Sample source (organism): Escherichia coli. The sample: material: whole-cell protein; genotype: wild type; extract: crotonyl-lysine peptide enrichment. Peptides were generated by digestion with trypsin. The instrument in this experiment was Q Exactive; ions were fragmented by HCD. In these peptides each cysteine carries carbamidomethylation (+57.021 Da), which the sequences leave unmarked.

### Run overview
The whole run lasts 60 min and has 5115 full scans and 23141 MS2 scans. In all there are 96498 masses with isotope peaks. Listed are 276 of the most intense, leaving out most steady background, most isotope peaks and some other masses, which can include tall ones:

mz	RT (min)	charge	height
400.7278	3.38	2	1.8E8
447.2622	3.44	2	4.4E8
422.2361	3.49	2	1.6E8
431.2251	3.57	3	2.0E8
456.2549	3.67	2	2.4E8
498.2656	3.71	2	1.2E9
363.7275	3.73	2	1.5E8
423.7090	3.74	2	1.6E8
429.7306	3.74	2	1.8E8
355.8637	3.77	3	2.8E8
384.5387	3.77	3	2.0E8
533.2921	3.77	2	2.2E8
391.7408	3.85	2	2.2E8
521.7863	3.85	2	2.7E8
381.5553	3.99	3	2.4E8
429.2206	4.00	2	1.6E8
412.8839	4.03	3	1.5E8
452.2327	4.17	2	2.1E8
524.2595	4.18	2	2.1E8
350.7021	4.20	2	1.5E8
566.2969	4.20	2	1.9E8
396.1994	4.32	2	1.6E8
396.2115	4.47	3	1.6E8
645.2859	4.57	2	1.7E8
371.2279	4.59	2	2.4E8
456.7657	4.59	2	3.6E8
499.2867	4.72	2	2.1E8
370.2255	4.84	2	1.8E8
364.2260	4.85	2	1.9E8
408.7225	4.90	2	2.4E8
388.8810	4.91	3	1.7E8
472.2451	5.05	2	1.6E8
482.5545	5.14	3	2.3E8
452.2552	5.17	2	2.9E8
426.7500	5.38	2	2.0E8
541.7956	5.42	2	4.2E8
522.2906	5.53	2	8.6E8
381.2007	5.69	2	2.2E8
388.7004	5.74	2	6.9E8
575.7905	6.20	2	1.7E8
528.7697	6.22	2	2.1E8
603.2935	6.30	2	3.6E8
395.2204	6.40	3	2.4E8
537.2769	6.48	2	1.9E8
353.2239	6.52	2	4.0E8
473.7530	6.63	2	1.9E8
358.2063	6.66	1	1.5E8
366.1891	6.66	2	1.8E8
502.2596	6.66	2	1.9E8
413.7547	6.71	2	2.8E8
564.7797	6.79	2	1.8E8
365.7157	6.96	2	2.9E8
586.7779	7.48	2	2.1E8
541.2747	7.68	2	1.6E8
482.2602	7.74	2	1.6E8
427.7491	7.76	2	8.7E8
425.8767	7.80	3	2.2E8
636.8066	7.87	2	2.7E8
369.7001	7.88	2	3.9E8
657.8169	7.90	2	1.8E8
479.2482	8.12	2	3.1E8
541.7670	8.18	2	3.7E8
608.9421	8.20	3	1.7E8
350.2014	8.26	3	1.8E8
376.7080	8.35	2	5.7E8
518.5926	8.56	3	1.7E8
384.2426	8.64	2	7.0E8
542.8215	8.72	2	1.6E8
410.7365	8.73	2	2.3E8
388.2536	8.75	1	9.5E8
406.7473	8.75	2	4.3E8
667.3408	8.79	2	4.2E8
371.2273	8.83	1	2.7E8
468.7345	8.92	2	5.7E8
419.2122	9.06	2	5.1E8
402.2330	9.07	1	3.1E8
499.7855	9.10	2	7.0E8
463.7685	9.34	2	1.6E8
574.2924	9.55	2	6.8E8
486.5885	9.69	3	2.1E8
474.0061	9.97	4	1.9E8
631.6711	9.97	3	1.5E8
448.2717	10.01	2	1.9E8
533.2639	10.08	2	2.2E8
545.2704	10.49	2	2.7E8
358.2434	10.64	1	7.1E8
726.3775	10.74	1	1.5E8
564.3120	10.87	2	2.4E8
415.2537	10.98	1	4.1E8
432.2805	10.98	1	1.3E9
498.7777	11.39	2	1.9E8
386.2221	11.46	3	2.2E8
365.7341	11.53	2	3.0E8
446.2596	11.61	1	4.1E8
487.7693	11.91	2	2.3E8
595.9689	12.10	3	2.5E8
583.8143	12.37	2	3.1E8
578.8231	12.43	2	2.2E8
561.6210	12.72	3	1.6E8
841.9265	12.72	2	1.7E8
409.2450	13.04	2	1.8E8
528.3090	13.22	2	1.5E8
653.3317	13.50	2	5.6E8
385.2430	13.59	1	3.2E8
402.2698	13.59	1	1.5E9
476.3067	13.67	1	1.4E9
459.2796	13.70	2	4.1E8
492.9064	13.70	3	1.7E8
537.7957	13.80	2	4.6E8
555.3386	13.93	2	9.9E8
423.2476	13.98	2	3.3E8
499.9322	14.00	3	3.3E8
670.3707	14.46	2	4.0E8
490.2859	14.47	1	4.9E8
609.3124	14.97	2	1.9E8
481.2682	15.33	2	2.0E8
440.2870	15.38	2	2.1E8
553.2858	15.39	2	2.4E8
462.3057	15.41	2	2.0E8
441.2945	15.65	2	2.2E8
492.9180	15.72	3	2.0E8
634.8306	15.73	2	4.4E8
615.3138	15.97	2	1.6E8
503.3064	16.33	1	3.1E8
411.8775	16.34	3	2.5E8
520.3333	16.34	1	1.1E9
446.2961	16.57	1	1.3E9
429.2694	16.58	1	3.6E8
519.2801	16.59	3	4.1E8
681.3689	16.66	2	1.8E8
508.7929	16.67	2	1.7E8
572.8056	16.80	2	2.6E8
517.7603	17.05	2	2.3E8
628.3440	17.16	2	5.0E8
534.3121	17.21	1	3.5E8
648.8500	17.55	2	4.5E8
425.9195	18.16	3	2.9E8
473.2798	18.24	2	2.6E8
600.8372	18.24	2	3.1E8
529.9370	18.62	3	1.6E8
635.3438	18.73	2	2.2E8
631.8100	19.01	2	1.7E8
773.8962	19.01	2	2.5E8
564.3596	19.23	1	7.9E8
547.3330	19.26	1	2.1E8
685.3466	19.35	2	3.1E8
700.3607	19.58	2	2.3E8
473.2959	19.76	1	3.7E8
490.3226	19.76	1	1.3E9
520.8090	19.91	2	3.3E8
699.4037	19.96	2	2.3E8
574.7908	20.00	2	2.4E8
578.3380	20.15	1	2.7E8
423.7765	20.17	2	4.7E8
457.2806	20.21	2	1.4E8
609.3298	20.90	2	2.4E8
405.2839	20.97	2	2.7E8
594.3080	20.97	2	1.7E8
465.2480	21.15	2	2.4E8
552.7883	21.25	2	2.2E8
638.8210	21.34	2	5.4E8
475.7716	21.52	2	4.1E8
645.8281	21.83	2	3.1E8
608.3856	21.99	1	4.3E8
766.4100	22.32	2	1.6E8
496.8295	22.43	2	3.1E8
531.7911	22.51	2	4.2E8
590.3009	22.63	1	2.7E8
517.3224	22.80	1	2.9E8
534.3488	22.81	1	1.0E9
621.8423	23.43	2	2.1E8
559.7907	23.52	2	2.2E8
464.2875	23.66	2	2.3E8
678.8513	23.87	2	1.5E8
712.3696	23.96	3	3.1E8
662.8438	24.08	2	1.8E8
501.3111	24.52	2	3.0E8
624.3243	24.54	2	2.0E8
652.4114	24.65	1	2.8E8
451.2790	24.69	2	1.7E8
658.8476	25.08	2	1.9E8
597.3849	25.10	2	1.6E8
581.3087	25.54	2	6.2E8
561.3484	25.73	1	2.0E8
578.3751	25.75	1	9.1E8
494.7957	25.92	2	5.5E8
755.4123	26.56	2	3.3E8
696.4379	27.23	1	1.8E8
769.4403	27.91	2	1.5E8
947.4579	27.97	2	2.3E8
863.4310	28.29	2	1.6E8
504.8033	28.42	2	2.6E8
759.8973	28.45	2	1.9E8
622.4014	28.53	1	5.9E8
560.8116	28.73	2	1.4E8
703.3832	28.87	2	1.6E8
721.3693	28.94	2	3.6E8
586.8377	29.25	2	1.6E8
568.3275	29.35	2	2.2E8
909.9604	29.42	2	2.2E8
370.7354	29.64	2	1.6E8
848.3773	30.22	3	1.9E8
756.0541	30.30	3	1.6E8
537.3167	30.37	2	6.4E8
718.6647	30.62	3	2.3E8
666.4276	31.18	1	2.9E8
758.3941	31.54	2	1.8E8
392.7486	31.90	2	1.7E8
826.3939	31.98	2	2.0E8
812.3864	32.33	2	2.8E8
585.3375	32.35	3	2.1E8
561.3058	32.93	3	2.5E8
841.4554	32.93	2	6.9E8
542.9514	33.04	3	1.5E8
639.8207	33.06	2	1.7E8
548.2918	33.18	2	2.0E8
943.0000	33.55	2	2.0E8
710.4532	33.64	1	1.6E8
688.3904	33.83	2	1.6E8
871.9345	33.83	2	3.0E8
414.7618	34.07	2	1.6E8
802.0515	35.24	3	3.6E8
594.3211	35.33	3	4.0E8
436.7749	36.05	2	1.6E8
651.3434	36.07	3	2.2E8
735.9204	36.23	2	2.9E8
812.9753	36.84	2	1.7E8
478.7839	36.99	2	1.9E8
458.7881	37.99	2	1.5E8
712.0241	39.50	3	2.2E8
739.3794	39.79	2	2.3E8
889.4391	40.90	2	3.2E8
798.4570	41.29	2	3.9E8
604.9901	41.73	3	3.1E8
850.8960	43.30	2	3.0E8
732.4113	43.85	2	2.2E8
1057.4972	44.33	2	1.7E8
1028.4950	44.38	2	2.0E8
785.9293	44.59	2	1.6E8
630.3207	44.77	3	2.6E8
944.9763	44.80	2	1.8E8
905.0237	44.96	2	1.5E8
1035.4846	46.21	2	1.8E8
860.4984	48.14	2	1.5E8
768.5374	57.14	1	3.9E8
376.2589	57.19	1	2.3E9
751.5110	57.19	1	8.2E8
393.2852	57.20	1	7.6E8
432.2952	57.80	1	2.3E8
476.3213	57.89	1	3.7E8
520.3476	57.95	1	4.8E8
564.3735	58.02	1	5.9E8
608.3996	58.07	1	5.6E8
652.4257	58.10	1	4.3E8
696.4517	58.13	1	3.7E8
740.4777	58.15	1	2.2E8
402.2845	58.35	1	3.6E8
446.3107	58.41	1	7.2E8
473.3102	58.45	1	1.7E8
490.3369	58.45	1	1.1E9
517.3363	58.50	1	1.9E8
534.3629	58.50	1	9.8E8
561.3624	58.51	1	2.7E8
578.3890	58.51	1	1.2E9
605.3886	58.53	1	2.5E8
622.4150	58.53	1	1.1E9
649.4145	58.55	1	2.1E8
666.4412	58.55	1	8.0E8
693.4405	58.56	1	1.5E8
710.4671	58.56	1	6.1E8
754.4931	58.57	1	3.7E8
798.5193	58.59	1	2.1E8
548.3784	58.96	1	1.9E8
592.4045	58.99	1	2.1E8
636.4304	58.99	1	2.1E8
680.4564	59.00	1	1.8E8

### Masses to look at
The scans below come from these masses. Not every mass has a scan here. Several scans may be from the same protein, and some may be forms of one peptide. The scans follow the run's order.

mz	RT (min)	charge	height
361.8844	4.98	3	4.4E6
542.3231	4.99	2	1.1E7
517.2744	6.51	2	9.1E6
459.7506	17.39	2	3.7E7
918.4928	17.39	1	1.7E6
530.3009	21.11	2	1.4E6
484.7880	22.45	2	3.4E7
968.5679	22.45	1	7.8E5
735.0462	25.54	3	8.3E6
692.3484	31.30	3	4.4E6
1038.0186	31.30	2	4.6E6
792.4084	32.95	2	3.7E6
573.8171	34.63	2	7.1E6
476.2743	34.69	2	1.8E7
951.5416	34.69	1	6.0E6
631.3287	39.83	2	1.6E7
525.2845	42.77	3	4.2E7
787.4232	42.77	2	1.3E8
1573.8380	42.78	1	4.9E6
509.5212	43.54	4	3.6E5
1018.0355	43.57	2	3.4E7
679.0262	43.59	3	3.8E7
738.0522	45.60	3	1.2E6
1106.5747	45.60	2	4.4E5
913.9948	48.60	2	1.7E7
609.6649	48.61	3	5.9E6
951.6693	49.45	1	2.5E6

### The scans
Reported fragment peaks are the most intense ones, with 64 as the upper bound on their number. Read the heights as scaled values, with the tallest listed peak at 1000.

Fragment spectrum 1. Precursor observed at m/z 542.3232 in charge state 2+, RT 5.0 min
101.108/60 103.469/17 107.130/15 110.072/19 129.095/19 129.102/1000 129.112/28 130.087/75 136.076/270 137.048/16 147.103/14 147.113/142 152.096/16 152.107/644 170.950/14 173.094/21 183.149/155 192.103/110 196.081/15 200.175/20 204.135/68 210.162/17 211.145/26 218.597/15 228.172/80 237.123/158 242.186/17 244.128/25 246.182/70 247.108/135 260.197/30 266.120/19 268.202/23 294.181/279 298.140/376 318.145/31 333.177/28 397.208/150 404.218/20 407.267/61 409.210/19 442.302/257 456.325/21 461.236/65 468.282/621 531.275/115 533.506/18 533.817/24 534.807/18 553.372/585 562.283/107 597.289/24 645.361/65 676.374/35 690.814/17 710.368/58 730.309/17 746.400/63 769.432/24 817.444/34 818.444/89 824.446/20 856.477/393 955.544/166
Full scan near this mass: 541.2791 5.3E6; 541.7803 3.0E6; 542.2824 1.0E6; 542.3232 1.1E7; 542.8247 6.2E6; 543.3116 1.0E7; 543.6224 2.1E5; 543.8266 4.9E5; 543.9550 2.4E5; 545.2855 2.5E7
Marked peaks: 147.113 (y1 +K), 260.197 (y2 +L), 456.325 (y3 +K[+68.0262]), 553.372 (y4 +P), 769.432 (y6 +TD), 856.477 (y7 +S), 955.544 (y8 +V), 228.172 (b2 +KV), 531.275 (b5 +STD), 824.446 (b7 +PK[+68.0262]), 129.102 (y1-H2O), 130.087 (y1-NH3), 242.186 (y2-H2O), 210.162 (b2-H2O), 211.145 (b2-NH3), 404.218 (b7-NH3 2+), 101.108 (a1), 200.175 (a2), 533.817 (precursor-NH3 2+), 407.267 (int. PK[+68.0262]L), 409.210 (int. DPK[+68.0262])
Possible sequences:
  KVSTDPK[+68.0262]LK: almost certain, 99%
Protein: PTS system mannose-specific EIIAB component (manX, P69799)
Probable second peptide in the scan: YTAAITGAEGK, charge 2, m/z 541.28; its peaks: 204.135 (y2), 333.177 (y3), 461.236 (y5), 562.283 (y6), 746.400 (y8), 817.444 (y9)

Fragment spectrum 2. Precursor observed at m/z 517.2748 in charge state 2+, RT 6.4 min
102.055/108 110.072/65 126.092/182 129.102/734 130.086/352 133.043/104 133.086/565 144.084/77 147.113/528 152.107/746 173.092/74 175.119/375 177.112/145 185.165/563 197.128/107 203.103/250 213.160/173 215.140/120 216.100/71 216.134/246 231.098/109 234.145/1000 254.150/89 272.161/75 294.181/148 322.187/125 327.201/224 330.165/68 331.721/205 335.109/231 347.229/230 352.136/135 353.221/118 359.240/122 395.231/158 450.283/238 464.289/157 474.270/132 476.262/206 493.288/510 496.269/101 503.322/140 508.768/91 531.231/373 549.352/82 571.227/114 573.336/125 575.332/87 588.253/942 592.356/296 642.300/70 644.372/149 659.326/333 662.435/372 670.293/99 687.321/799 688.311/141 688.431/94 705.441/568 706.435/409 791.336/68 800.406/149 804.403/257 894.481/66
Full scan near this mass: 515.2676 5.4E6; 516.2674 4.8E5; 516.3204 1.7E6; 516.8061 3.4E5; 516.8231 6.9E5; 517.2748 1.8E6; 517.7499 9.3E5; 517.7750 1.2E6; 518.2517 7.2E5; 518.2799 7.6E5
Marked peaks: 147.113 (y1 +K), 234.145 (y2 +S), 347.229 (y3 +I), 687.321 (b5), 800.406 (b6 +I), 129.102 (y1-H2O), 130.086 (y1-NH3), 216.134 (y2-H2O), 670.293 (b5-NH3), 659.326 (a5)
Possible sequences:
  K[+68.0262]MMDLISK: highly likely, 90%
Protein: PTS system mannose-specific EIIAB component (manX, P69799)

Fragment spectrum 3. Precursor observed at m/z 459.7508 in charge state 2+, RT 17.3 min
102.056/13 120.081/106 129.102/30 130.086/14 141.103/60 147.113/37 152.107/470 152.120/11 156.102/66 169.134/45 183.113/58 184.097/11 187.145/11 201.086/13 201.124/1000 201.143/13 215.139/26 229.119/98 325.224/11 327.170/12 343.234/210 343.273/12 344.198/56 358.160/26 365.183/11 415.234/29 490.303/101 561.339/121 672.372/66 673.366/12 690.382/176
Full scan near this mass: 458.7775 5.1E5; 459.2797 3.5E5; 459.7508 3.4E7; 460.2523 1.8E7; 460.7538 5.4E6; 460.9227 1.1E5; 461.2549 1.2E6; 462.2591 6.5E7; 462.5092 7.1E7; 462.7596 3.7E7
Marked peaks: 147.113 (y1 +K), 343.234 (y2 +K[+68.0262]), 490.303 (y3 +F), 561.339 (y4 +A), 690.382 (y5 +E), 229.119 (b2 +DI), 358.160 (b3 +E), 129.102 (y1-H2O), 130.086 (y1-NH3), 325.224 (y2-H2O), 672.372 (y5-H2O), 201.124 (a2), 201.086 (int. EA), 344.198 (int. FK[+68.0262]), 415.234 (int. AFK[+68.0262]), 102.056 (immonium E), 120.081 (immonium F)
Possible sequences:
  DIEAFK[+68.0262]K: almost certain, 99%
Protein: PTS system mannose-specific EIIAB component (manX, P69799)

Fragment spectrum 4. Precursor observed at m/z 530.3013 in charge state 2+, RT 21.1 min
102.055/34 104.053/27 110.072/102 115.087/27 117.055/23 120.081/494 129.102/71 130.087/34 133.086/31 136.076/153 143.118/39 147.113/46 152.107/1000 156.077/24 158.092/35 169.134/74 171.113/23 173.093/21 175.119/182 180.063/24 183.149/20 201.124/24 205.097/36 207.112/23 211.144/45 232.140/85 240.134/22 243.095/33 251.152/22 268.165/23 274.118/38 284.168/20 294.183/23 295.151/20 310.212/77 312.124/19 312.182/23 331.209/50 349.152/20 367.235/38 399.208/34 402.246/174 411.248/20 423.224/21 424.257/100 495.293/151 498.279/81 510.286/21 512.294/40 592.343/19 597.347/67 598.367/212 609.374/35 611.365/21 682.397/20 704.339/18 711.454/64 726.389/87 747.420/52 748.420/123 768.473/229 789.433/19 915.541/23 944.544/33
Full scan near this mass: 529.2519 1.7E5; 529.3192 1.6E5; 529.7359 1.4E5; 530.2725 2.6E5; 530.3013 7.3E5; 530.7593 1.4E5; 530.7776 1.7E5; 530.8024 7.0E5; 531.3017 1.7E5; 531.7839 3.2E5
Marked peaks: 175.119 (y1 +R), 232.140 (y2 +G), 331.209 (y3 +V), 402.246 (y4 +A), 598.367 (y5 +K[+68.0262]), 711.454 (y6 +L), 768.473 (y7 +G), 915.541 (y8 +F), 349.152 (b4), 158.092 (y1-NH3), 274.118 (b3-H2O), 367.235 (int. GLK[+68.0262]), 424.257 (int. K[+68.0262]AVG), 120.081 (immonium F)
Possible sequences:
  GSFGLK[+68.0262]AVGR: highly likely, 90%
Protein: Large ribosomal subunit protein uL16 (rplP, P0ADY9)

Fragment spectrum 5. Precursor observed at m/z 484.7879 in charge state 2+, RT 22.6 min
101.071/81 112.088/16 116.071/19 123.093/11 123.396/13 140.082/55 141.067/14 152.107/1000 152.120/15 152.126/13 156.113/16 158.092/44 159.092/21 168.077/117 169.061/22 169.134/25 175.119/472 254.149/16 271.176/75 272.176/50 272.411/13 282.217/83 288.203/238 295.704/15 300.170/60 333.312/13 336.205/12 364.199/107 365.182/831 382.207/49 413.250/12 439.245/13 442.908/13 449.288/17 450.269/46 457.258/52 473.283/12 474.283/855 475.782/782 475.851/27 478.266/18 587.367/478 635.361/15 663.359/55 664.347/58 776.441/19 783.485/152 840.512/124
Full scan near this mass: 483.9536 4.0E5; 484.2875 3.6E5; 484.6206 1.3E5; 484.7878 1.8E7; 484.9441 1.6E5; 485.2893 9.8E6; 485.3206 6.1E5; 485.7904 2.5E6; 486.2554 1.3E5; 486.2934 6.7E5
Marked peaks: 175.119 (y1 +R), 288.203 (y2 +I), 474.283 (y3 +W), 587.367 (y4 +I), 783.485 (y5 +K[+68.0262]), 840.512 (y6 +G), 382.207 (b3 +QGK[+68.0262]), 271.176 (y2-NH3), 457.258 (y3-NH3), 168.077 (b2-H2O), 169.061 (b2-NH3), 364.199 (b3-H2O), 365.182 (b3-NH3), 478.266 (b4-NH3), 663.359 (b5-H2O), 664.347 (b5-NH3), 776.441 (b6-H2O), 101.071 (a1), 158.092 (a2), 475.782 (precursor-H2O 2+), 254.149 (int. GK[+68.0262]), 272.176 (int. IW-CO), 300.170 (int. IW), 112.088 (immonium R-NH3), 159.092 (immonium W)
Possible sequences:
  QGK[+68.0262]IWIR: almost certain, 99%
Protein: Large ribosomal subunit protein uL16 (rplP, P0ADY9)

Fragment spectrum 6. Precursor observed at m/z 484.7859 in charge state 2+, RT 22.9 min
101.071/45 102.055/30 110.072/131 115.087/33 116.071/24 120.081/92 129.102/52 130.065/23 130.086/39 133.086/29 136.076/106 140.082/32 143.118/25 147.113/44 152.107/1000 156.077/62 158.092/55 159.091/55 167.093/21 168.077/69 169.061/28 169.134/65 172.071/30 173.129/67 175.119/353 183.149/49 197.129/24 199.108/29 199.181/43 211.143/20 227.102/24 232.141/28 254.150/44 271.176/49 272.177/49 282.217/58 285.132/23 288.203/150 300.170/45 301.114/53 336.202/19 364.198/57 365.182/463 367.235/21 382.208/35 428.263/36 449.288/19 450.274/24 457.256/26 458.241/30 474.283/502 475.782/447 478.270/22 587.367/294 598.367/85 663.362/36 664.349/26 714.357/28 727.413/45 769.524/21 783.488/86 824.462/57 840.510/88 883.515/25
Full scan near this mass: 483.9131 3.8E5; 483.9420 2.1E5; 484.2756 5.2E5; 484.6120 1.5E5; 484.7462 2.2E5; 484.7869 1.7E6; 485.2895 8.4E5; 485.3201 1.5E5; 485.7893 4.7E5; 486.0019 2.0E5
Same precursor as scan 5 and at about the same time. The peaks in common include that scan's b3, y1, y2, y3, y4, y5 and y6.
Marked peaks: 175.119 (y1 +R), 288.203 (y2 +I), 474.283 (y3 +W), 587.367 (y4 +I), 783.488 (y5 +K[+68.0262]), 840.510 (y6 +G), 382.208 (b3 +QGK[+68.0262]), 271.176 (y2-NH3), 457.256 (y3-NH3), 168.077 (b2-H2O), 169.061 (b2-NH3), 364.198 (b3-H2O), 365.182 (b3-NH3), 478.270 (b4-NH3), 663.362 (b5-H2O), 664.349 (b5-NH3), 101.071 (a1), 158.092 (a2), 475.782 (precursor-H2O 2+), 254.150 (int. GK[+68.0262]), 272.177 (int. IW-CO), 300.170 (int. IW), 367.235 (int. GK[+68.0262]I), 159.091 (immonium W)
Possible sequences:
  QGK[+68.0262]IWIR: almost certain, 99%
Protein: Large ribosomal subunit protein uL16 (rplP, P0ADY9)

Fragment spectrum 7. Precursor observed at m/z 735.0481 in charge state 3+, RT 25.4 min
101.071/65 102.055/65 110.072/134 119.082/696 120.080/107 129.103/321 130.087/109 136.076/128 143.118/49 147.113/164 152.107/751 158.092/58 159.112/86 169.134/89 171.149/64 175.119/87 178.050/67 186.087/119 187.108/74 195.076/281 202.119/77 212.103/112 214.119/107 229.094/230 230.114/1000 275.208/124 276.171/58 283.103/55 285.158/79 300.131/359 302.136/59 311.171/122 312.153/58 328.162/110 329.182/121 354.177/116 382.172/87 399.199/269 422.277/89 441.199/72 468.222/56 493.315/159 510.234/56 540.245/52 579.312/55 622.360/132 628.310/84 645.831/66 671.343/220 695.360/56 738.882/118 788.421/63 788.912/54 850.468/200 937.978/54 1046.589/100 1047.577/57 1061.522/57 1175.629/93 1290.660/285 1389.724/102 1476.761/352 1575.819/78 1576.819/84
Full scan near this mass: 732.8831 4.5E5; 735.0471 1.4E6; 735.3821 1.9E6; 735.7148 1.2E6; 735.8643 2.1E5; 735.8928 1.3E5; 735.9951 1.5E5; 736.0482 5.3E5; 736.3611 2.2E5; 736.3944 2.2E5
Marked peaks: 147.113 (y1 +K), 275.208 (y2 +K), 422.277 (y3 +F), 493.315 (y4 +A), 622.360 (y5 +E), 850.468 (y7 +DI), 1046.589 (y8 +K[+68.0262]), 1175.629 (y9 +E), 1290.660 (y10 +D), 645.831 (y10 2+), 1389.724 (y11 +V), 695.360 (y11 2+), 1476.761 (y12 +S), 738.882 (y12 2+), 1575.819 (y13 +V), 788.421 (y13 2+), 937.978 (y16 2+ +NNA), 230.114 (b2 +TQ), 329.182 (b3 +V), 628.310 (b6 +NNA), 129.103 (y1-H2O), 130.087 (y1-NH3), 579.312 (y9-H2O 2+), 212.103 (b2-H2O), 311.171 (b3-H2O), 312.153 (b3-NH3), 540.245 (b5-NH3), 202.119 (a2), 158.092 (int. NA-CO), 159.112 (int. VS-CO), 186.087 (int. NA), 187.108 (int. VS), 214.119 (int. VN), 229.094 (int. NN), 276.171 (int. FK), 285.158 (int. NAV), 300.131 (int. NNA), 302.136 (int. SVD), 328.162 (int. VNN), 399.199 (int. VNNA), 441.199 (int. DEK[+68.0262]), 101.071 (immonium Q), 102.055 (immonium E), 120.080 (immonium F), 1576.819 (y13 isotope)
Possible sequences:
  TQVNNAVSVDEK[+68.0262]DIEAFKK: almost certain, 99%
Protein: PTS system mannose-specific EIIAB component (manX, P69799)

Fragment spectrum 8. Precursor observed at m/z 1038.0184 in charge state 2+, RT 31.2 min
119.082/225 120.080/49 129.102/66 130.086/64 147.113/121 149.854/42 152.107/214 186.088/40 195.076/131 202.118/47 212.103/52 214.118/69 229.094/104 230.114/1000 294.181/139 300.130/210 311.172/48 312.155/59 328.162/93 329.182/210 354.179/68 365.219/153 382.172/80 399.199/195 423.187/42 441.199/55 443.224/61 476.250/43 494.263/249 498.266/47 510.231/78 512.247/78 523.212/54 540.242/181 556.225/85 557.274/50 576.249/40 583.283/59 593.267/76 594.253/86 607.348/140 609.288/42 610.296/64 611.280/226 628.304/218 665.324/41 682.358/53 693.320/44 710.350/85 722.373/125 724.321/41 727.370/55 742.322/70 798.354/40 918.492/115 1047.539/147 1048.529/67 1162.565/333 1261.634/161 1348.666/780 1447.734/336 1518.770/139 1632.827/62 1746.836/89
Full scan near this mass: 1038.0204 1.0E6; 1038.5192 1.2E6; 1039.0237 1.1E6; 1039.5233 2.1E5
Compared with scan 7, this peptide measures about 128.10 Da lighter. The peaks in common include that scan's b2, b3, b6 and y1. Moved by the same mass: scan 7's y3 to 294.181 (y2 here), y4 to 365.219 (y3 here), y5 to 494.263 (y4 here), y7 to 722.373 (y6 here), y8 to 918.492 (y7 here).
Marked peaks: 147.113 (y1 +K), 294.181 (y2 +F), 365.219 (y3 +A), 494.263 (y4 +E), 607.348 (y5 +I), 722.373 (y6 +D), 918.492 (y7 +K[+68.0262]), 1047.539 (y8 +E), 1162.565 (y9 +D), 1261.634 (y10 +V), 1348.666 (y11 +S), 1447.734 (y12 +V), 1518.770 (y13 +A), 1632.827 (y14 +N), 1746.836 (y15 +N), 230.114 (b2 +TQ), 329.182 (b3 +V), 443.224 (b4 +N), 557.274 (b5 +N), 628.304 (b6 +A), 727.370 (b7 +V), 129.102 (y1-H2O), 130.086 (y1-NH3), 476.250 (y4-H2O), 212.103 (b2-H2O), 311.172 (b3-H2O), 312.155 (b3-NH3), 540.242 (b5-NH3), 610.296 (b6-H2O), 611.280 (b6-NH3), 710.350 (b7-NH3), 202.118 (a2), 186.088 (int. NA), 214.118 (int. VN), 229.094 (int. NN), 300.130 (int. NNA), 328.162 (int. VNN), 399.199 (int. VNNA), 423.187 (int. DEK[+68.0262]-H2O), 441.199 (int. DEK[+68.0262]), 556.225 (int. DEK[+68.0262]D), 120.080 (immonium F)
Possible sequences:
  TQVNNAVSVDEK[+68.0262]DIEAFK: almost certain, 99%
Protein: PTS system mannose-specific EIIAB component (manX, P69799)

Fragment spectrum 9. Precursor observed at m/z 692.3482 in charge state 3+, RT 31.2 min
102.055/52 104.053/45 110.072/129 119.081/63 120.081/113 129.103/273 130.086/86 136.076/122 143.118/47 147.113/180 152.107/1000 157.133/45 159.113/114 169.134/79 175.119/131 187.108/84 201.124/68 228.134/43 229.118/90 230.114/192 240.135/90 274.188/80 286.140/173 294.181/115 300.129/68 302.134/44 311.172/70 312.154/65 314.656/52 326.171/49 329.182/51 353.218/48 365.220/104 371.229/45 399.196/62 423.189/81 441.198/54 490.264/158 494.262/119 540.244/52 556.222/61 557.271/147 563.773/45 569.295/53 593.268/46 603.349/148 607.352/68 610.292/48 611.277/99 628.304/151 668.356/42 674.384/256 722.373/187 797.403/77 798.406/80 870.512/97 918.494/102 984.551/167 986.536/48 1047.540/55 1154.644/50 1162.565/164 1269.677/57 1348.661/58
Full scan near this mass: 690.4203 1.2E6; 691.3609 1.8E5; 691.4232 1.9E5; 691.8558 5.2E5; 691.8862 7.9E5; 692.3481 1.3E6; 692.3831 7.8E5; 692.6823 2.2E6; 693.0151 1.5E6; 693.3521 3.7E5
The same neutral mass as scan 8, in a different charge state and at about the same time. Recurring here: scan 8's y3, y4, y5, y6, y7, y8, y9 and y11.
Marked peaks: 147.113 (y1 +K), 294.181 (y2 +F), 365.220 (y3 +A), 494.262 (y4 +E), 607.352 (y5 +I), 722.373 (y6 +D), 918.494 (y7 +K[+68.0262]), 1047.540 (y8 +E), 1162.565 (y9 +D), 1348.661 (y11 +SV), 230.114 (b2 +TQ), 329.182 (b3 +V), 557.271 (b5 +NN), 628.304 (b6 +A), 129.103 (y1-H2O), 130.086 (y1-NH3), 311.172 (b3-H2O), 312.154 (b3-NH3), 540.244 (b5-NH3), 610.292 (b6-H2O), 611.277 (b6-NH3), 300.129 (int. NNA), 302.134 (int. SVD), 399.196 (int. VNNA), 423.189 (int. DEK[+68.0262]-H2O), 441.198 (int. DEK[+68.0262]), 556.222 (int. DEK[+68.0262]D), 102.055 (immonium E), 120.081 (immonium F)
Possible sequences:
  TQVNNAVSVDEK[+68.0262]DIEAFK: almost certain, 99%
Protein: PTS system mannose-specific EIIAB component (manX, P69799)

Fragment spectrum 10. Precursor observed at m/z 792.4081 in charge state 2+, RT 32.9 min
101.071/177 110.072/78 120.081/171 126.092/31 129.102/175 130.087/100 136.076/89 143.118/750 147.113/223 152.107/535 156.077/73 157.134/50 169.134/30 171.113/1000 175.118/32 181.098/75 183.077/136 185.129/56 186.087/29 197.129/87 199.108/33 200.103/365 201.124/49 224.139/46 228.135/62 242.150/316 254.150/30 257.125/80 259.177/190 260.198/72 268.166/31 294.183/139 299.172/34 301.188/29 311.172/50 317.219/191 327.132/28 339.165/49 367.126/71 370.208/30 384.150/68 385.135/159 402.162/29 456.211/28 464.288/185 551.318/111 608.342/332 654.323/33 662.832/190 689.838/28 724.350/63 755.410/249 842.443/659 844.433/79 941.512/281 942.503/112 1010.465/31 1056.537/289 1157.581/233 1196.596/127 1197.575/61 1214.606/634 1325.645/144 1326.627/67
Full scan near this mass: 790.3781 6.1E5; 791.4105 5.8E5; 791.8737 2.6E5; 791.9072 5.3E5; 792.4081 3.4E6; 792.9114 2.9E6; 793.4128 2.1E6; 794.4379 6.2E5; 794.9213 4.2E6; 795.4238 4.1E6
Marked peaks: 147.113 (y1 +K), 260.198 (y2 +L), 317.219 (y3 +G), 464.288 (y4 +F), 551.318 (y5 +S), 608.342 (y6 +G), 755.410 (y7 +F), 842.443 (y8 +S), 941.512 (y9 +V), 1056.537 (y10 +D), 1157.581 (y11 +T), 1214.606 (y12 +G), 171.113 (b2 +GL), 242.150 (b3 +A), 370.208 (b4 +Q), 129.102 (y1-H2O), 130.087 (y1-NH3), 1196.596 (y12-H2O), 1197.575 (y12-NH3), 1325.645 (y13-NH3), 662.832 (y13-H2O 2+), 224.139 (b3-H2O), 143.118 (a2), 157.134 (int. LA-CO), 185.129 (int. LA), 186.087 (int. QG), 200.103 (int. AQ), 257.125 (int. AQG), 402.162 (int. QGTD), 101.071 (immonium Q), 120.081 (immonium F)
Possible sequences:
  GLAQGTDVSFGSFGLK: almost certain, 99%
Protein: Large ribosomal subunit protein uL16 (rplP, P0ADY9)

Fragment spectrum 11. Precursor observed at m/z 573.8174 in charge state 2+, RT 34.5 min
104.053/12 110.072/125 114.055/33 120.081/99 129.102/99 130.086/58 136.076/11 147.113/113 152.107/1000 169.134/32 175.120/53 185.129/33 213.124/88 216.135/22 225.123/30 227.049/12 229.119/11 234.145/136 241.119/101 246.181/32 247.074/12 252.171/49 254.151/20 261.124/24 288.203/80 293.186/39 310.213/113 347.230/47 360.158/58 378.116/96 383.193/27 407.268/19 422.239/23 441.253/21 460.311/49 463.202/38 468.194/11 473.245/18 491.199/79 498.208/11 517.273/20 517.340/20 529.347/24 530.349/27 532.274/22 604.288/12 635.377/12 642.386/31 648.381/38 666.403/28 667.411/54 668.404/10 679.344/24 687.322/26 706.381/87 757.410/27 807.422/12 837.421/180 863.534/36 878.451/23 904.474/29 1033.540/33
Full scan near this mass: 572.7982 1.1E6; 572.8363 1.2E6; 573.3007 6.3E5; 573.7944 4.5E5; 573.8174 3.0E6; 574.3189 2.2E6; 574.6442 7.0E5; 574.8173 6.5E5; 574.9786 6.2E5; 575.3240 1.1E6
Against scan 2, the neutral mass is about 113.09 Da heavier. The peaks in common include scan 2's y1, y2 and y3.
Marked peaks: 147.113 (y1 +K), 234.145 (y2 +S), 347.230 (y3 +I), 460.311 (y4 +L), 706.381 (y6 +MD), 837.421 (y7 +M), 1033.540 (y8 +K[+68.0262]), 517.273 (y8 2+), 310.213 (b2 +LK[+68.0262]), 441.253 (b3 +M), 687.322 (b5 +MD), 129.102 (y1-H2O), 130.086 (y1-NH3), 216.135 (y2-H2O), 293.186 (b2-NH3), 360.158 (int. MDL), 378.116 (int. MMD), 473.245 (int. MDLI), 491.199 (int. MMDL), 104.053 (immonium M)
Possible sequences:
  LK[+68.0262]MMDLISK: almost certain, 99%
Protein: PTS system mannose-specific EIIAB component (manX, P69799)

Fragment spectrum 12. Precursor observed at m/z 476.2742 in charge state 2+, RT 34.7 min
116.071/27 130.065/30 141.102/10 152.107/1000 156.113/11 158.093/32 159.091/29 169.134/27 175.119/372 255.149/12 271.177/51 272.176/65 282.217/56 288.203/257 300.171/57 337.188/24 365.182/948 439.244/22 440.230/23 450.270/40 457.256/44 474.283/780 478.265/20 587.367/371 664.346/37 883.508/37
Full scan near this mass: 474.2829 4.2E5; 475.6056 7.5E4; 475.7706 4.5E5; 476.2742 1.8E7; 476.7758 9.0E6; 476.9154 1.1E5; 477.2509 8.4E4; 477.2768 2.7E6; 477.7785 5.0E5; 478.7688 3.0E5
Against scan 6, this peptide measures about 17.02 Da lighter. The peaks in common include scan 6's y1, y2, y3 and y4. Shifted by that mass: that scan's b3 to 365.182.
Marked peaks: 175.119 (y1 +R), 288.203 (y2 +I), 474.283 (y3 +W), 587.367 (y4 +I), 365.182 (b3 +[-17.0265]-QGK[+68.0262]), 478.265 (b4 +I), 664.346 (b5 +W), 158.093 (y1-NH3), 271.177 (y2-NH3), 457.256 (y3-NH3), 337.188 (a3), 450.270 (a4), 272.176 (int. IW-CO), 300.171 (int. IW), 159.091 (immonium W)
Possible sequences:
  [-17.0265]-QGK[+68.0262]IWIR: almost certain, 99%
Protein: Large ribosomal subunit protein uL16 (rplP, P0ADY9)

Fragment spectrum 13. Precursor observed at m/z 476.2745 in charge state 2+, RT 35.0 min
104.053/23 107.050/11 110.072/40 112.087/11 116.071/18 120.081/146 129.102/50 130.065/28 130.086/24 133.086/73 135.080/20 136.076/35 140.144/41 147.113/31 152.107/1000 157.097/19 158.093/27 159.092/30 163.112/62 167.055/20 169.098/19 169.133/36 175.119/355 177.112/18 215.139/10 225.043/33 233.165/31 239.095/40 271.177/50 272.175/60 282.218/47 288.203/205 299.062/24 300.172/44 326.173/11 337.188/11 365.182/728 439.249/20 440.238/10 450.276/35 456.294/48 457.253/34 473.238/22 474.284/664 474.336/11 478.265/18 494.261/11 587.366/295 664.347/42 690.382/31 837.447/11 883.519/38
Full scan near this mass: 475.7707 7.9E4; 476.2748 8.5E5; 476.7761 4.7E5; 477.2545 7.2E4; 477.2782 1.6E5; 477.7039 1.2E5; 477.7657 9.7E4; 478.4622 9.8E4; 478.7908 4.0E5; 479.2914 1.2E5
Same precursor as scan 12 and at about the same time. The peaks in common include that scan's b3, b4, b5, y1, y2, y3 and y4.
Marked peaks: 175.119 (y1 +R), 288.203 (y2 +I), 474.284 (y3 +W), 587.366 (y4 +I), 365.182 (b3 +[-17.0265]-QGK[+68.0262]), 478.265 (b4 +I), 664.347 (b5 +W), 158.093 (y1-NH3), 271.177 (y2-NH3), 457.253 (y3-NH3), 337.188 (a3), 272.175 (int. IW-CO), 300.172 (int. IW), 112.087 (immonium R-NH3), 159.092 (immonium W)
Possible sequences:
  [-17.0265]-QGK[+68.0262]IWIR: almost certain, 99%
Protein: Large ribosomal subunit protein uL16 (rplP, P0ADY9)

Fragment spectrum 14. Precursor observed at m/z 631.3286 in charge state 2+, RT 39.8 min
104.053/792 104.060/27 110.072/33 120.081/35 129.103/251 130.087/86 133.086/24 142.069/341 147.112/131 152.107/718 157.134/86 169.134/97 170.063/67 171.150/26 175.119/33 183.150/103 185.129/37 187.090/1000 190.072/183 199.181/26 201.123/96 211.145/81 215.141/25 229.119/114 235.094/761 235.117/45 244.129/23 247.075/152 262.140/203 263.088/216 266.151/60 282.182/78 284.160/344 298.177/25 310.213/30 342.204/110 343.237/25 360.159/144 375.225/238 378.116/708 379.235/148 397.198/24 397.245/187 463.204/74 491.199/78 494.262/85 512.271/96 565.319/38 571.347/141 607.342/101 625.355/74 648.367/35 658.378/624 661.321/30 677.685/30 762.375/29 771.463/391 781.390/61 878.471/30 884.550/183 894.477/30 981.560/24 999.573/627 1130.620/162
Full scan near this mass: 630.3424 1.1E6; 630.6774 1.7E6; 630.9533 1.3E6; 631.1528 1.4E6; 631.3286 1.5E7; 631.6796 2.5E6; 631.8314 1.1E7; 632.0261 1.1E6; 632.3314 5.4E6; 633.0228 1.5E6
Marked peaks: 147.112 (y1 +K), 262.140 (y2 +D), 375.225 (y3 +I), 571.347 (y4 +K[+68.0262]), 658.378 (y5 +S), 771.463 (y6 +I), 884.550 (y7 +L), 999.573 (y8 +D), 1130.620 (y9 +M), 263.088 (b2 +MM), 378.116 (b3 +D), 491.199 (b4 +L), 129.103 (y1-H2O), 130.087 (y1-NH3), 244.129 (y2-H2O), 981.560 (y8-H2O), 235.094 (a2), 463.204 (a4), 201.123 (int. IS), 229.119 (int. DL), 247.075 (int. MD), 266.151 (int. SK[+68.0262]-H2O), 284.160 (int. SK[+68.0262]), 310.213 (int. K[+68.0262]I), 342.204 (int. DLI), 360.159 (int. MDL), 379.235 (int. ISK[+68.0262]-H2O), 397.245 (int. ISK[+68.0262]), 512.271 (int. SK[+68.0262]ID), 104.053 (immonium M)
Possible sequences:
  MMDLISK[+68.0262]IDK: almost certain, 99%
Protein: PTS system mannose-specific EIIAB component (manX, P69799)

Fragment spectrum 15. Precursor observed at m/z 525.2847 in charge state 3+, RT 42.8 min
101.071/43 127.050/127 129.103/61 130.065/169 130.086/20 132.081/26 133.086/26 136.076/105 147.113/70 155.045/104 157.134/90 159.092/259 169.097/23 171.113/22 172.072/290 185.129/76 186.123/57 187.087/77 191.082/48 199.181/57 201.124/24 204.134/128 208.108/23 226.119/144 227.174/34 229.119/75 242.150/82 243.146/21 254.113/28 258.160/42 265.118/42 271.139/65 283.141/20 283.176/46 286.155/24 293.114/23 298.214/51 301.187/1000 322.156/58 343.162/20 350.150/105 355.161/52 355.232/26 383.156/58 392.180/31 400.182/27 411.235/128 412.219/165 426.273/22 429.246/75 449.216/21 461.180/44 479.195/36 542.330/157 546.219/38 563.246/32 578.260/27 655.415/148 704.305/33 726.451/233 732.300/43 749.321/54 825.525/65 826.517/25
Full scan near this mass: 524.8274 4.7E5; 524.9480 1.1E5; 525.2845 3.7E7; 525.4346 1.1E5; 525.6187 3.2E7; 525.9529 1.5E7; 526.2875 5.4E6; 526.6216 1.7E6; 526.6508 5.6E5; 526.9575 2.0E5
Marked peaks: 147.113 (y1 +K), 204.134 (y2 +G), 301.187 (y3 +P), 429.246 (y4 +Q), 542.330 (y5 +I), 655.415 (y6 +L), 726.451 (y7 +A), 825.525 (y8 +V), 172.072 (b2 +GN), 271.139 (b3 +V), 400.182 (b4 +E), 563.246 (b5 +Y), 749.321 (b6 +W), 129.103 (y1-H2O), 130.086 (y1-NH3), 186.123 (y2-H2O), 283.176 (y3-H2O), 411.235 (y4-H2O), 412.219 (y4-NH3), 155.045 (b2-NH3), 254.113 (b3-NH3), 383.156 (b4-NH3), 546.219 (b5-NH3), 732.300 (b6-NH3), 243.146 (a3), 157.134 (int. AL-CO), 171.113 (int. VA), 185.129 (int. AL), 199.181 (int. LI-CO), 201.124 (int. VE-CO), 226.119 (int. QP), 227.174 (int. LI), 229.119 (int. VE), 242.150 (int. IQ), 258.160 (int. WV-CO), 265.118 (int. EY-CO), 283.141 (int. QPG), 286.155 (int. WV), 293.114 (int. EY), 298.214 (int. ALI), 322.156 (int. YW-CO), 343.162 (int. NVE), 350.150 (int. YW), 355.232 (int. LIQ), 392.180 (int. VEY), 426.273 (int. ALIQ), 449.216 (int. YWV), 461.180 (int. EYW-H2O), 479.195 (int. EYW), 578.260 (int. VEYW), 101.071 (immonium Q), 136.076 (immonium Y), 159.092 (immonium W)
Possible sequences:
  GNVEYWVALIQPGK: almost certain, 99%
Protein: Large ribosomal subunit protein uL16 (rplP, P0ADY9)

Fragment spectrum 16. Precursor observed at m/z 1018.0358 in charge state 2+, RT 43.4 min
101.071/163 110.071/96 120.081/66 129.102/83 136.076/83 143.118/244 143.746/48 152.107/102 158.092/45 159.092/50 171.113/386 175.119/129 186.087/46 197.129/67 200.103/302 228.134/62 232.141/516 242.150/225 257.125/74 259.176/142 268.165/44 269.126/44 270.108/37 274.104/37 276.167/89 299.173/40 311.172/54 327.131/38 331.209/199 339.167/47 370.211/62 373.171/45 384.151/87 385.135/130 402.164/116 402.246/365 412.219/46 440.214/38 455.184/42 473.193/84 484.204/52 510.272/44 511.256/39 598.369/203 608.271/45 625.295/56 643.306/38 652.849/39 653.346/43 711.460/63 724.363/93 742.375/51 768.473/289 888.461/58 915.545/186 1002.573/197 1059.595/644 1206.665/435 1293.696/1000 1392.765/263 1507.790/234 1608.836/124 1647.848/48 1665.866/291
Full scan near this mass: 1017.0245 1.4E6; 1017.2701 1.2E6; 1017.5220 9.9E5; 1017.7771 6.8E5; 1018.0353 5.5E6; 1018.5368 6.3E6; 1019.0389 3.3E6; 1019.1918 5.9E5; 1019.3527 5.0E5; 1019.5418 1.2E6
Relative to scan 4, the neutral mass is about 975.47 Da heavier. Recurring here: scan 4's y1, y2, y3, y4, y5, y7 and y8.
Marked peaks: 175.119 (y1 +R), 232.141 (y2 +G), 331.209 (y3 +V), 402.246 (y4 +A), 598.369 (y5 +K[+68.0262]), 768.473 (y7 +GL), 915.545 (y8 +F), 1002.573 (y9 +S), 1059.595 (y10 +G), 1206.665 (y11 +F), 1293.696 (y12 +S), 1392.765 (y13 +V), 1507.790 (y14 +D), 1608.836 (y15 +T), 1665.866 (y16 +G), 171.113 (b2 +GL), 242.150 (b3 +A), 370.211 (b4 +Q), 643.306 (b7 +GTD), 742.375 (b8 +V), 158.092 (y1-NH3), 1647.848 (y16-H2O), 888.461 (y17-H2O 2+), 510.272 (b6-H2O), 511.256 (b6-NH3), 625.295 (b7-H2O), 724.363 (b8-H2O), 143.118 (a2), 186.087 (int. QG), 200.103 (int. AQ), 228.134 (int. AVG), 257.125 (int. AQG), 268.165 (int. K[+68.0262]A), 274.104 (int. GTD), 373.171 (int. GTDV), 402.164 (int. QGTD), 101.071 (immonium Q), 120.081 (immonium F)
Possible sequences:
  GLAQGTDVSFGSFGLK[+68.0262]AVGR: almost certain, 99%
Protein: Large ribosomal subunit protein uL16 (rplP, P0ADY9)

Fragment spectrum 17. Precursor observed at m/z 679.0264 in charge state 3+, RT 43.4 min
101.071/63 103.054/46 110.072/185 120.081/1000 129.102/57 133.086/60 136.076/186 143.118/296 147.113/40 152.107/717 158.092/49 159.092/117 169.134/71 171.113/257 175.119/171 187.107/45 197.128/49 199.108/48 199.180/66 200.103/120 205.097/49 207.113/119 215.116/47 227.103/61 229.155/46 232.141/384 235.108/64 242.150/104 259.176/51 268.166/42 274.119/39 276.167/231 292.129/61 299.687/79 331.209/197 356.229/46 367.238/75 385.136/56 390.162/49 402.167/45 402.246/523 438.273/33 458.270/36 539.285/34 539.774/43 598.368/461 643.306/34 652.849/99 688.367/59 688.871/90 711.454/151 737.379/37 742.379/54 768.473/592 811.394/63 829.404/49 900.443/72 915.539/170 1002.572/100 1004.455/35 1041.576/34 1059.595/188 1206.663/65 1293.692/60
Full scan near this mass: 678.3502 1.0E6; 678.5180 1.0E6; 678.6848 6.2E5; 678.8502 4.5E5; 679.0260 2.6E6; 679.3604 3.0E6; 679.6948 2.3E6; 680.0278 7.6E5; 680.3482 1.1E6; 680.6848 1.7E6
Same neutral mass as scan 16, at another charge and at about the same time. Shared peaks include that scan's y4, y5, y7, y8, y9, y10, y11 and y12.
Marked peaks: 175.119 (y1 +R), 232.141 (y2 +G), 331.209 (y3 +V), 402.246 (y4 +A), 598.368 (y5 +K[+68.0262]), 299.687 (y5 2+), 711.454 (y6 +L), 356.229 (y6 2+), 768.473 (y7 +G), 915.539 (y8 +F), 458.270 (y8 2+), 1002.572 (y9 +S), 1059.595 (y10 +G), 1206.663 (y11 +F), 1293.692 (y12 +S), 171.113 (b2 +GL), 242.150 (b3 +A), 643.306 (b7), 742.379 (b8 +V), 829.404 (b9 +S), 158.092 (y1-NH3), 215.116 (y2-NH3), 1041.576 (y10-H2O), 688.367 (y13-NH3 2+), 811.394 (b9-H2O), 143.118 (a2), 187.107 (int. VS), 200.103 (int. AQ), 205.097 (int. FG), 207.113 (int. SF-CO), 235.108 (int. SF), 268.166 (int. K[+68.0262]A), 274.119 (int. SFG-H2O), 292.129 (int. SFG), 438.273 (int. GLK[+68.0262]A), 101.071 (immonium Q), 120.081 (immonium F), 688.871 (y13-NH3 2+ isotope)
Possible sequences:
  GLAQGTDVSFGSFGLK[+68.0262]AVGR: almost certain, 99%
Protein: Large ribosomal subunit protein uL16 (rplP, P0ADY9)

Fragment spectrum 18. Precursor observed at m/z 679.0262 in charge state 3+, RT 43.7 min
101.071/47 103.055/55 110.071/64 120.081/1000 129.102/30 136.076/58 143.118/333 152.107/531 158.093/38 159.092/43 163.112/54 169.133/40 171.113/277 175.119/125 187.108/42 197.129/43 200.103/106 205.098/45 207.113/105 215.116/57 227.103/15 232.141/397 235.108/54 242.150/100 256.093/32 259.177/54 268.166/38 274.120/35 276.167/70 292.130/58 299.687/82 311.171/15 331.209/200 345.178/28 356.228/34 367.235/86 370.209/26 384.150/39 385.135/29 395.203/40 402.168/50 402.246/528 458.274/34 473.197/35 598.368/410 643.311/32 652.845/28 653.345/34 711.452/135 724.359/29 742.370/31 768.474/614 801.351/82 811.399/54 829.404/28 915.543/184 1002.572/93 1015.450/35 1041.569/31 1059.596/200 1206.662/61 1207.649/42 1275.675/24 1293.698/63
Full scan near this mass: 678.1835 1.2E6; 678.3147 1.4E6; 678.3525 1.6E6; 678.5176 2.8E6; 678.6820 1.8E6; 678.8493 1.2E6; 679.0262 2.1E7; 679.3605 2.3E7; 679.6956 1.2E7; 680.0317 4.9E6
The same neutral mass as scan 16, at another charge and at about the same time. The peaks in common include that scan's y4, y5, y7, y8, y9, y10, y11 and y12.
Marked peaks: 175.119 (y1 +R), 232.141 (y2 +G), 331.209 (y3 +V), 402.246 (y4 +A), 598.368 (y5 +K[+68.0262]), 299.687 (y5 2+), 711.452 (y6 +L), 356.228 (y6 2+), 768.474 (y7 +G), 915.543 (y8 +F), 458.274 (y8 2+), 1002.572 (y9 +S), 1059.596 (y10 +G), 1206.662 (y11 +F), 1293.698 (y12 +S), 171.113 (b2 +GL), 242.150 (b3 +A), 370.209 (b4 +Q), 643.311 (b7 +GTD), 742.370 (b8 +V), 829.404 (b9 +S), 158.093 (y1-NH3), 215.116 (y2-NH3), 1275.675 (y12-H2O), 724.359 (b8-H2O), 811.399 (b9-H2O), 143.118 (a2), 187.108 (int. VS), 200.103 (int. AQ), 205.098 (int. FG), 207.113 (int. SF-CO), 235.108 (int. SF), 268.166 (int. K[+68.0262]A), 274.120 (int. SFG-H2O), 292.130 (int. SFG), 367.235 (int. GLK[+68.0262]), 101.071 (immonium Q), 120.081 (immonium F)
Possible sequences:
  GLAQGTDVSFGSFGLK[+68.0262]AVGR: almost certain, 99%
Protein: Large ribosomal subunit protein uL16 (rplP, P0ADY9)

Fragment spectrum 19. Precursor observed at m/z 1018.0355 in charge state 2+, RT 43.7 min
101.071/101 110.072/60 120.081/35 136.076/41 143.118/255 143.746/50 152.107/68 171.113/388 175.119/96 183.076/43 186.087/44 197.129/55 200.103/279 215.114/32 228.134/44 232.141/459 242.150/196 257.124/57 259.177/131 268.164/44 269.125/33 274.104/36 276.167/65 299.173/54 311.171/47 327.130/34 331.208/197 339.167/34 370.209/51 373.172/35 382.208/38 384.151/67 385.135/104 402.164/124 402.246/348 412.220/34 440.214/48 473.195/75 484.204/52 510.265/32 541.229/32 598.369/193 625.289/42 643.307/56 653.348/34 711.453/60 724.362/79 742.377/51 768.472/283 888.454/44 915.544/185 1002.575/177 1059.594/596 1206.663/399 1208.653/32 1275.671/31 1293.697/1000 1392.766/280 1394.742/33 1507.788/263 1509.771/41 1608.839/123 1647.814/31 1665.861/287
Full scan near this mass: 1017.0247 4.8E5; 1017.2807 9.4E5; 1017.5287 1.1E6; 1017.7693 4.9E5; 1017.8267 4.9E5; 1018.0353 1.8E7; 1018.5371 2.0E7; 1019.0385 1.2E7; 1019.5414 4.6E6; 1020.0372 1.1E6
The same neutral mass as scan 18, in a different charge state and at about the same time. Shared peaks include that scan's y5, y6, y7, y8, y9, y10, y11 and y12.
Marked peaks: 175.119 (y1 +R), 232.141 (y2 +G), 331.208 (y3 +V), 402.246 (y4 +A), 598.369 (y5 +K[+68.0262]), 711.453 (y6 +L), 768.472 (y7 +G), 915.544 (y8 +F), 1002.575 (y9 +S), 1059.594 (y10 +G), 1206.663 (y11 +F), 1293.697 (y12 +S), 1392.766 (y13 +V), 1507.788 (y14 +D), 1608.839 (y15 +T), 1665.861 (y16 +G), 171.113 (b2 +GL), 242.150 (b3 +A), 370.209 (b4 +Q), 643.307 (b7 +GTD), 742.377 (b8 +V), 215.114 (y2-NH3), 888.454 (y17-H2O 2+), 510.265 (b6-H2O), 625.289 (b7-H2O), 724.362 (b8-H2O), 143.118 (a2), 186.087 (int. QG), 200.103 (int. AQ), 228.134 (int. AVG), 257.124 (int. AQG), 268.164 (int. K[+68.0262]A), 274.104 (int. GTD), 373.172 (int. GTDV), 402.164 (int. QGTD), 101.071 (immonium Q), 120.081 (immonium F)
Possible sequences:
  GLAQGTDVSFGSFGLK[+68.0262]AVGR: almost certain, 99%
Protein: Large ribosomal subunit protein uL16 (rplP, P0ADY9)

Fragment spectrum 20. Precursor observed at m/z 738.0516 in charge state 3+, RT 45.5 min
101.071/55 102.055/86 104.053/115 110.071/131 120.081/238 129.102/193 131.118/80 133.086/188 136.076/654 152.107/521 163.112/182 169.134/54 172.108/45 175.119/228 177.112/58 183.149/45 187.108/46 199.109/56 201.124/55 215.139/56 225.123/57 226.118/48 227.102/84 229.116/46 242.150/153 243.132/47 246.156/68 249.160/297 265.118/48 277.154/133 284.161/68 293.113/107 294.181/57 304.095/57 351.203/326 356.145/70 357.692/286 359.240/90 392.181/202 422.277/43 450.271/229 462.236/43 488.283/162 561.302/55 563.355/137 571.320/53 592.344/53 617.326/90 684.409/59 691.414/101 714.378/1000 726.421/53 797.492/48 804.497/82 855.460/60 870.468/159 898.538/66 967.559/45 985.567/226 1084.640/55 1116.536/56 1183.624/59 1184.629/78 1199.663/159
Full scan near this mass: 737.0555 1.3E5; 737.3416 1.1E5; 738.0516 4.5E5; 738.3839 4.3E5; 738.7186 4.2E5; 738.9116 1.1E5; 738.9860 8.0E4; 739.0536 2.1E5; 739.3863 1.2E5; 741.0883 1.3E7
Marked peaks: 175.119 (y1 +R), 246.156 (y2 +A), 359.240 (y3 +L), 488.283 (y4 +E), 617.326 (y5 +E), 714.378 (y6 +P), 357.692 (y6 2+), 870.468 (y8 +GV), 1116.536 (y10 +MD), 242.150 (b2 +IQ), 592.344 (b5 +PGK[+68.0262]), 691.414 (b6 +V), 804.497 (b7 +L), 967.559 (b8 +Y), 225.123 (b2-NH3), 304.095 (int. MDG), 351.203 (int. PGK[+68.0262]), 356.145 (int. PEE), 450.271 (int. PGK[+68.0262]V), 563.355 (int. PGK[+68.0262]VL), 726.421 (int. PGK[+68.0262]VLY), 101.071 (immonium Q), 102.055 (immonium E), 104.053 (immonium M), 136.076 (immonium Y)
Possible sequences:
  IQPGK[+68.0262]VLYEMDGVPEELAR: highly likely, 90%
Protein: Large ribosomal subunit protein uL16 (rplP, P0ADY9)

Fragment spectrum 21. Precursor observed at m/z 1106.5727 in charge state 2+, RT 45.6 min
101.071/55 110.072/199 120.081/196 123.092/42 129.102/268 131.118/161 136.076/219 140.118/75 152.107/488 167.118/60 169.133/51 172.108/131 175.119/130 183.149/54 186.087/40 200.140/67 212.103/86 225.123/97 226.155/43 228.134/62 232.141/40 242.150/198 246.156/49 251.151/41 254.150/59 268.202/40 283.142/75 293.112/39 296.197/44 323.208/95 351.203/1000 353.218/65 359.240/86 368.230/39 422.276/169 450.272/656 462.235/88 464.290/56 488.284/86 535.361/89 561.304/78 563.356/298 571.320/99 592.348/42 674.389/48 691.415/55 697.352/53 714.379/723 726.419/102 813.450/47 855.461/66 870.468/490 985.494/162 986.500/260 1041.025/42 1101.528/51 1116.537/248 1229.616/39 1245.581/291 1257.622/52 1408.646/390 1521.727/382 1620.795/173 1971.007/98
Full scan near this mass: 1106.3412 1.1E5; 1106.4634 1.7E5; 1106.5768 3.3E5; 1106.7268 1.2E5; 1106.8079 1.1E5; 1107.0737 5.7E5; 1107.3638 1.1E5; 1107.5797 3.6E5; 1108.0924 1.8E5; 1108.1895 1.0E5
Same neutral mass as scan 20, in a different charge state and at about the same time. The peaks in common include that scan's b6, y1, y2, y3, y4, y6, y8 and y10.
Marked peaks: 175.119 (y1 +R), 246.156 (y2 +A), 359.240 (y3 +L), 488.284 (y4 +E), 714.379 (y6 +PE), 813.450 (y7 +V), 870.468 (y8 +G), 985.494 (y9 +D), 1116.537 (y10 +M), 1245.581 (y11 +E), 1408.646 (y12 +Y), 1521.727 (y13 +L), 1620.795 (y14 +V), 1971.007 (y17 +PGK[+68.0262]), 242.150 (b2 +IQ), 592.348 (b5 +PGK[+68.0262]), 691.415 (b6 +V), 697.352 (y6-NH3), 1041.025 (y18-H2O 2+), 225.123 (b2-NH3), 674.389 (b6-NH3), 226.155 (int. GK[+68.0262]-CO), 254.150 (int. GK[+68.0262]), 268.202 (int. K[+68.0262]V-CO), 283.142 (int. QPG), 293.112 (int. YE), 296.197 (int. K[+68.0262]V), 351.203 (int. PGK[+68.0262]), 353.218 (int. GK[+68.0262]V), 450.272 (int. PGK[+68.0262]V), 563.356 (int. PGK[+68.0262]VL), 726.419 (int. PGK[+68.0262]VLY), 101.071 (immonium Q), 136.076 (immonium Y)
Possible sequences:
  IQPGK[+68.0262]VLYEMDGVPEELAR: highly likely, 90%
Protein: Large ribosomal subunit protein uL16 (rplP, P0ADY9)

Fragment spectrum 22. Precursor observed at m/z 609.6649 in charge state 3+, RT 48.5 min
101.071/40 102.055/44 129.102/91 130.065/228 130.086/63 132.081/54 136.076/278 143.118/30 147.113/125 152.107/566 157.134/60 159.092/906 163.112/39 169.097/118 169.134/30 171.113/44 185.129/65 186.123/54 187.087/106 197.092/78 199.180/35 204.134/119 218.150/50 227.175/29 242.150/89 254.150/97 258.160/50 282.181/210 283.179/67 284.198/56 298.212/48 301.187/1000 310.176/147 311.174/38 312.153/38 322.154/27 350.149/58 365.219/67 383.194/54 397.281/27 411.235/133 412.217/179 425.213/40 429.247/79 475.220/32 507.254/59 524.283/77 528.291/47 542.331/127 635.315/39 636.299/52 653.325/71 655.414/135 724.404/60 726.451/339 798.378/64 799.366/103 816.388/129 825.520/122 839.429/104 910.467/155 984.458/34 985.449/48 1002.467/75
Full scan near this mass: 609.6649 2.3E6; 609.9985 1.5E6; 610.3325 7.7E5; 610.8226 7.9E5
Relative to scan 15, this peptide measures about 253.14 Da heavier. Recurring here: that scan's y1, y2, y3, y4, y5, y6, y7 and y8. Moved by the same mass: that scan's b2 to 425.213 (b4 here), b3 to 524.283 (b5 here), b4 to 653.325 (b6 here), b5 to 816.388 (b7 here), b6 to 1002.467 (b8 here).
Marked peaks: 147.113 (y1 +K), 204.134 (y2 +G), 301.187 (y3 +P), 429.247 (y4 +Q), 542.331 (y5 +I), 655.414 (y6 +L), 726.451 (y7 +A), 825.520 (y8 +V), 254.150 (b2 +GK[+68.0262]), 311.174 (b3 +G), 425.213 (b4 +N), 524.283 (b5 +V), 653.325 (b6 +E), 816.388 (b7 +Y), 1002.467 (b8 +W), 129.102 (y1-H2O), 130.086 (y1-NH3), 186.123 (y2-H2O), 411.235 (y4-H2O), 412.217 (y4-NH3), 507.254 (b5-NH3), 635.315 (b6-H2O), 636.299 (b6-NH3), 798.378 (b7-H2O), 799.366 (b7-NH3), 984.458 (b8-H2O), 985.449 (b8-NH3), 283.179 (a3), 143.118 (int. VA-CO), 157.134 (int. AL-CO), 171.113 (int. VA), 185.129 (int. AL), 199.180 (int. LI-CO), 227.175 (int. LI), 242.150 (int. IQ), 284.198 (int. VAL), 298.212 (int. ALI), 322.154 (int. YW-CO), 350.149 (int. YW), 397.281 (int. VALI), 101.071 (immonium Q), 102.055 (immonium E), 136.076 (immonium Y), 159.092 (immonium W)
Possible sequences:
  GK[+68.0262]GNVEYWVALIQPGK: almost certain, 99%
Protein: Large ribosomal subunit protein uL16 (rplP, P0ADY9)

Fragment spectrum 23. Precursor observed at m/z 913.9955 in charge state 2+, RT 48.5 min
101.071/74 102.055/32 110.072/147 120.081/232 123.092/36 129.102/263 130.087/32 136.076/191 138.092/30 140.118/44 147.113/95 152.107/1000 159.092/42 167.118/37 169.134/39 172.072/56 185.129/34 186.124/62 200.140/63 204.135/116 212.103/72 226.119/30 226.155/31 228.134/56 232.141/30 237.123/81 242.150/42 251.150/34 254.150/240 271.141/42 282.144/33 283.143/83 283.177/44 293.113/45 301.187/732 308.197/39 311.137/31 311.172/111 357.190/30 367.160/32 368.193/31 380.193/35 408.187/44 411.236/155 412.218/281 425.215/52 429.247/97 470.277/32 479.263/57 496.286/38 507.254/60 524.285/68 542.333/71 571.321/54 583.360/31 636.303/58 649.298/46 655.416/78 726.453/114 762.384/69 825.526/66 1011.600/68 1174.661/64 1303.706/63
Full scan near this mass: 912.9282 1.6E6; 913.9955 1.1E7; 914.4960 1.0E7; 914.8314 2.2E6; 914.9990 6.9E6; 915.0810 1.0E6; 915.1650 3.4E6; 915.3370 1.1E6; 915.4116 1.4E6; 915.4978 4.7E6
The same neutral mass as scan 22, in a different charge state and at about the same time. Recurring here: that scan's y1, y2, y3, y4, y5, y6, y7 and y8.
Marked peaks: 147.113 (y1 +K), 204.135 (y2 +G), 301.187 (y3 +P), 429.247 (y4 +Q), 542.333 (y5 +I), 655.416 (y6 +L), 726.453 (y7 +A), 825.526 (y8 +V), 1011.600 (y9 +W), 1174.661 (y10 +Y), 1303.706 (y11 +E), 254.150 (b2 +GK[+68.0262]), 311.172 (b3 +G), 425.215 (b4 +N), 524.285 (b5 +V), 129.102 (y1-H2O), 130.087 (y1-NH3), 186.124 (y2-H2O), 411.236 (y4-H2O), 412.218 (y4-NH3), 237.123 (b2-NH3), 408.187 (b4-NH3), 507.254 (b5-NH3), 636.303 (b6-NH3), 226.155 (a2), 283.177 (a3), 496.286 (a5), 172.072 (int. GN), 185.129 (int. AL), 226.119 (int. QP), 242.150 (int. IQ), 271.141 (int. GNV), 293.113 (int. EY), 357.190 (int. WVA), 368.193 (int. K[+68.0262]GN), 470.277 (int. WVAL), 101.071 (immonium Q), 102.055 (immonium E), 136.076 (immonium Y), 159.092 (immonium W)
Possible sequences:
  GK[+68.0262]GNVEYWVALIQPGK: almost certain, 99%
Protein: Large ribosomal subunit protein uL16 (rplP, P0ADY9)

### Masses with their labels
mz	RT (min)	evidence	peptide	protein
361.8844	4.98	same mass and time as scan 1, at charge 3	KVSTDPK[+68.0262]LK	manX
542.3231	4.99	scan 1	KVSTDPK[+68.0262]LK	manX
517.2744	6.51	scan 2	K[+68.0262]MMDLISK	manX
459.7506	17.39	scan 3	DIEAFK[+68.0262]K	manX
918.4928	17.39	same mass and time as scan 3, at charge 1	DIEAFK[+68.0262]K	manX
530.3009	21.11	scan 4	GSFGLK[+68.0262]AVGR	rplP
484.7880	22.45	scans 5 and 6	QGK[+68.0262]IWIR	rplP
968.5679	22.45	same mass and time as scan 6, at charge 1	QGK[+68.0262]IWIR	rplP
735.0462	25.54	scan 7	TQVNNAVSVDEK[+68.0262]DIEAFKK	manX
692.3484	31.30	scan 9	TQVNNAVSVDEK[+68.0262]DIEAFK	manX
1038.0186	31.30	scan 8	TQVNNAVSVDEK[+68.0262]DIEAFK	manX
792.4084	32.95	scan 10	GLAQGTDVSFGSFGLK	rplP
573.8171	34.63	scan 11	LK[+68.0262]MMDLISK	manX
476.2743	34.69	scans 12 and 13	[-17.0265]-QGK[+68.0262]IWIR	rplP
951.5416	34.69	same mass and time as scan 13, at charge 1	[-17.0265]-QGK[+68.0262]IWIR	rplP
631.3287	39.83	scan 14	MMDLISK[+68.0262]IDK	manX
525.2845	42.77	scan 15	GNVEYWVALIQPGK	rplP
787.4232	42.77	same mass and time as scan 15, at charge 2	GNVEYWVALIQPGK	rplP
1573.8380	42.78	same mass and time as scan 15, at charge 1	GNVEYWVALIQPGK	rplP
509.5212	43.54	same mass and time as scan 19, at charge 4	GLAQGTDVSFGSFGLK[+68.0262]AVGR	rplP
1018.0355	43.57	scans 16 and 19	GLAQGTDVSFGSFGLK[+68.0262]AVGR	rplP
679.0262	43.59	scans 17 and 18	GLAQGTDVSFGSFGLK[+68.0262]AVGR	rplP
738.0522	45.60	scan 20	IQPGK[+68.0262]VLYEMDGVPEELAR	rplP
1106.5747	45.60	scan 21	IQPGK[+68.0262]VLYEMDGVPEELAR	rplP
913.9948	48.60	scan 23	GK[+68.0262]GNVEYWVALIQPGK	rplP
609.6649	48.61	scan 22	GK[+68.0262]GNVEYWVALIQPGK	rplP
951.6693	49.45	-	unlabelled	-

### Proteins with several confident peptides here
- Scans 1, 2, 3, 7, 8, 9, 11 and 14: 7 peptides of PTS system mannose-specific EIIAB component (manX, P69799). These scans cover residues 275-293 and 305-323 of its 323 residues.
- Scans 4, 5, 6, 10, 12, 13, 15, 16, 17, 18, 19, 20, 21, 22 and 23: 7 peptides of Large ribosomal subunit protein uL16 (rplP, P0ADY9). These scans cover residues 19-38, 60-66 and 85-114 of its 136 residues.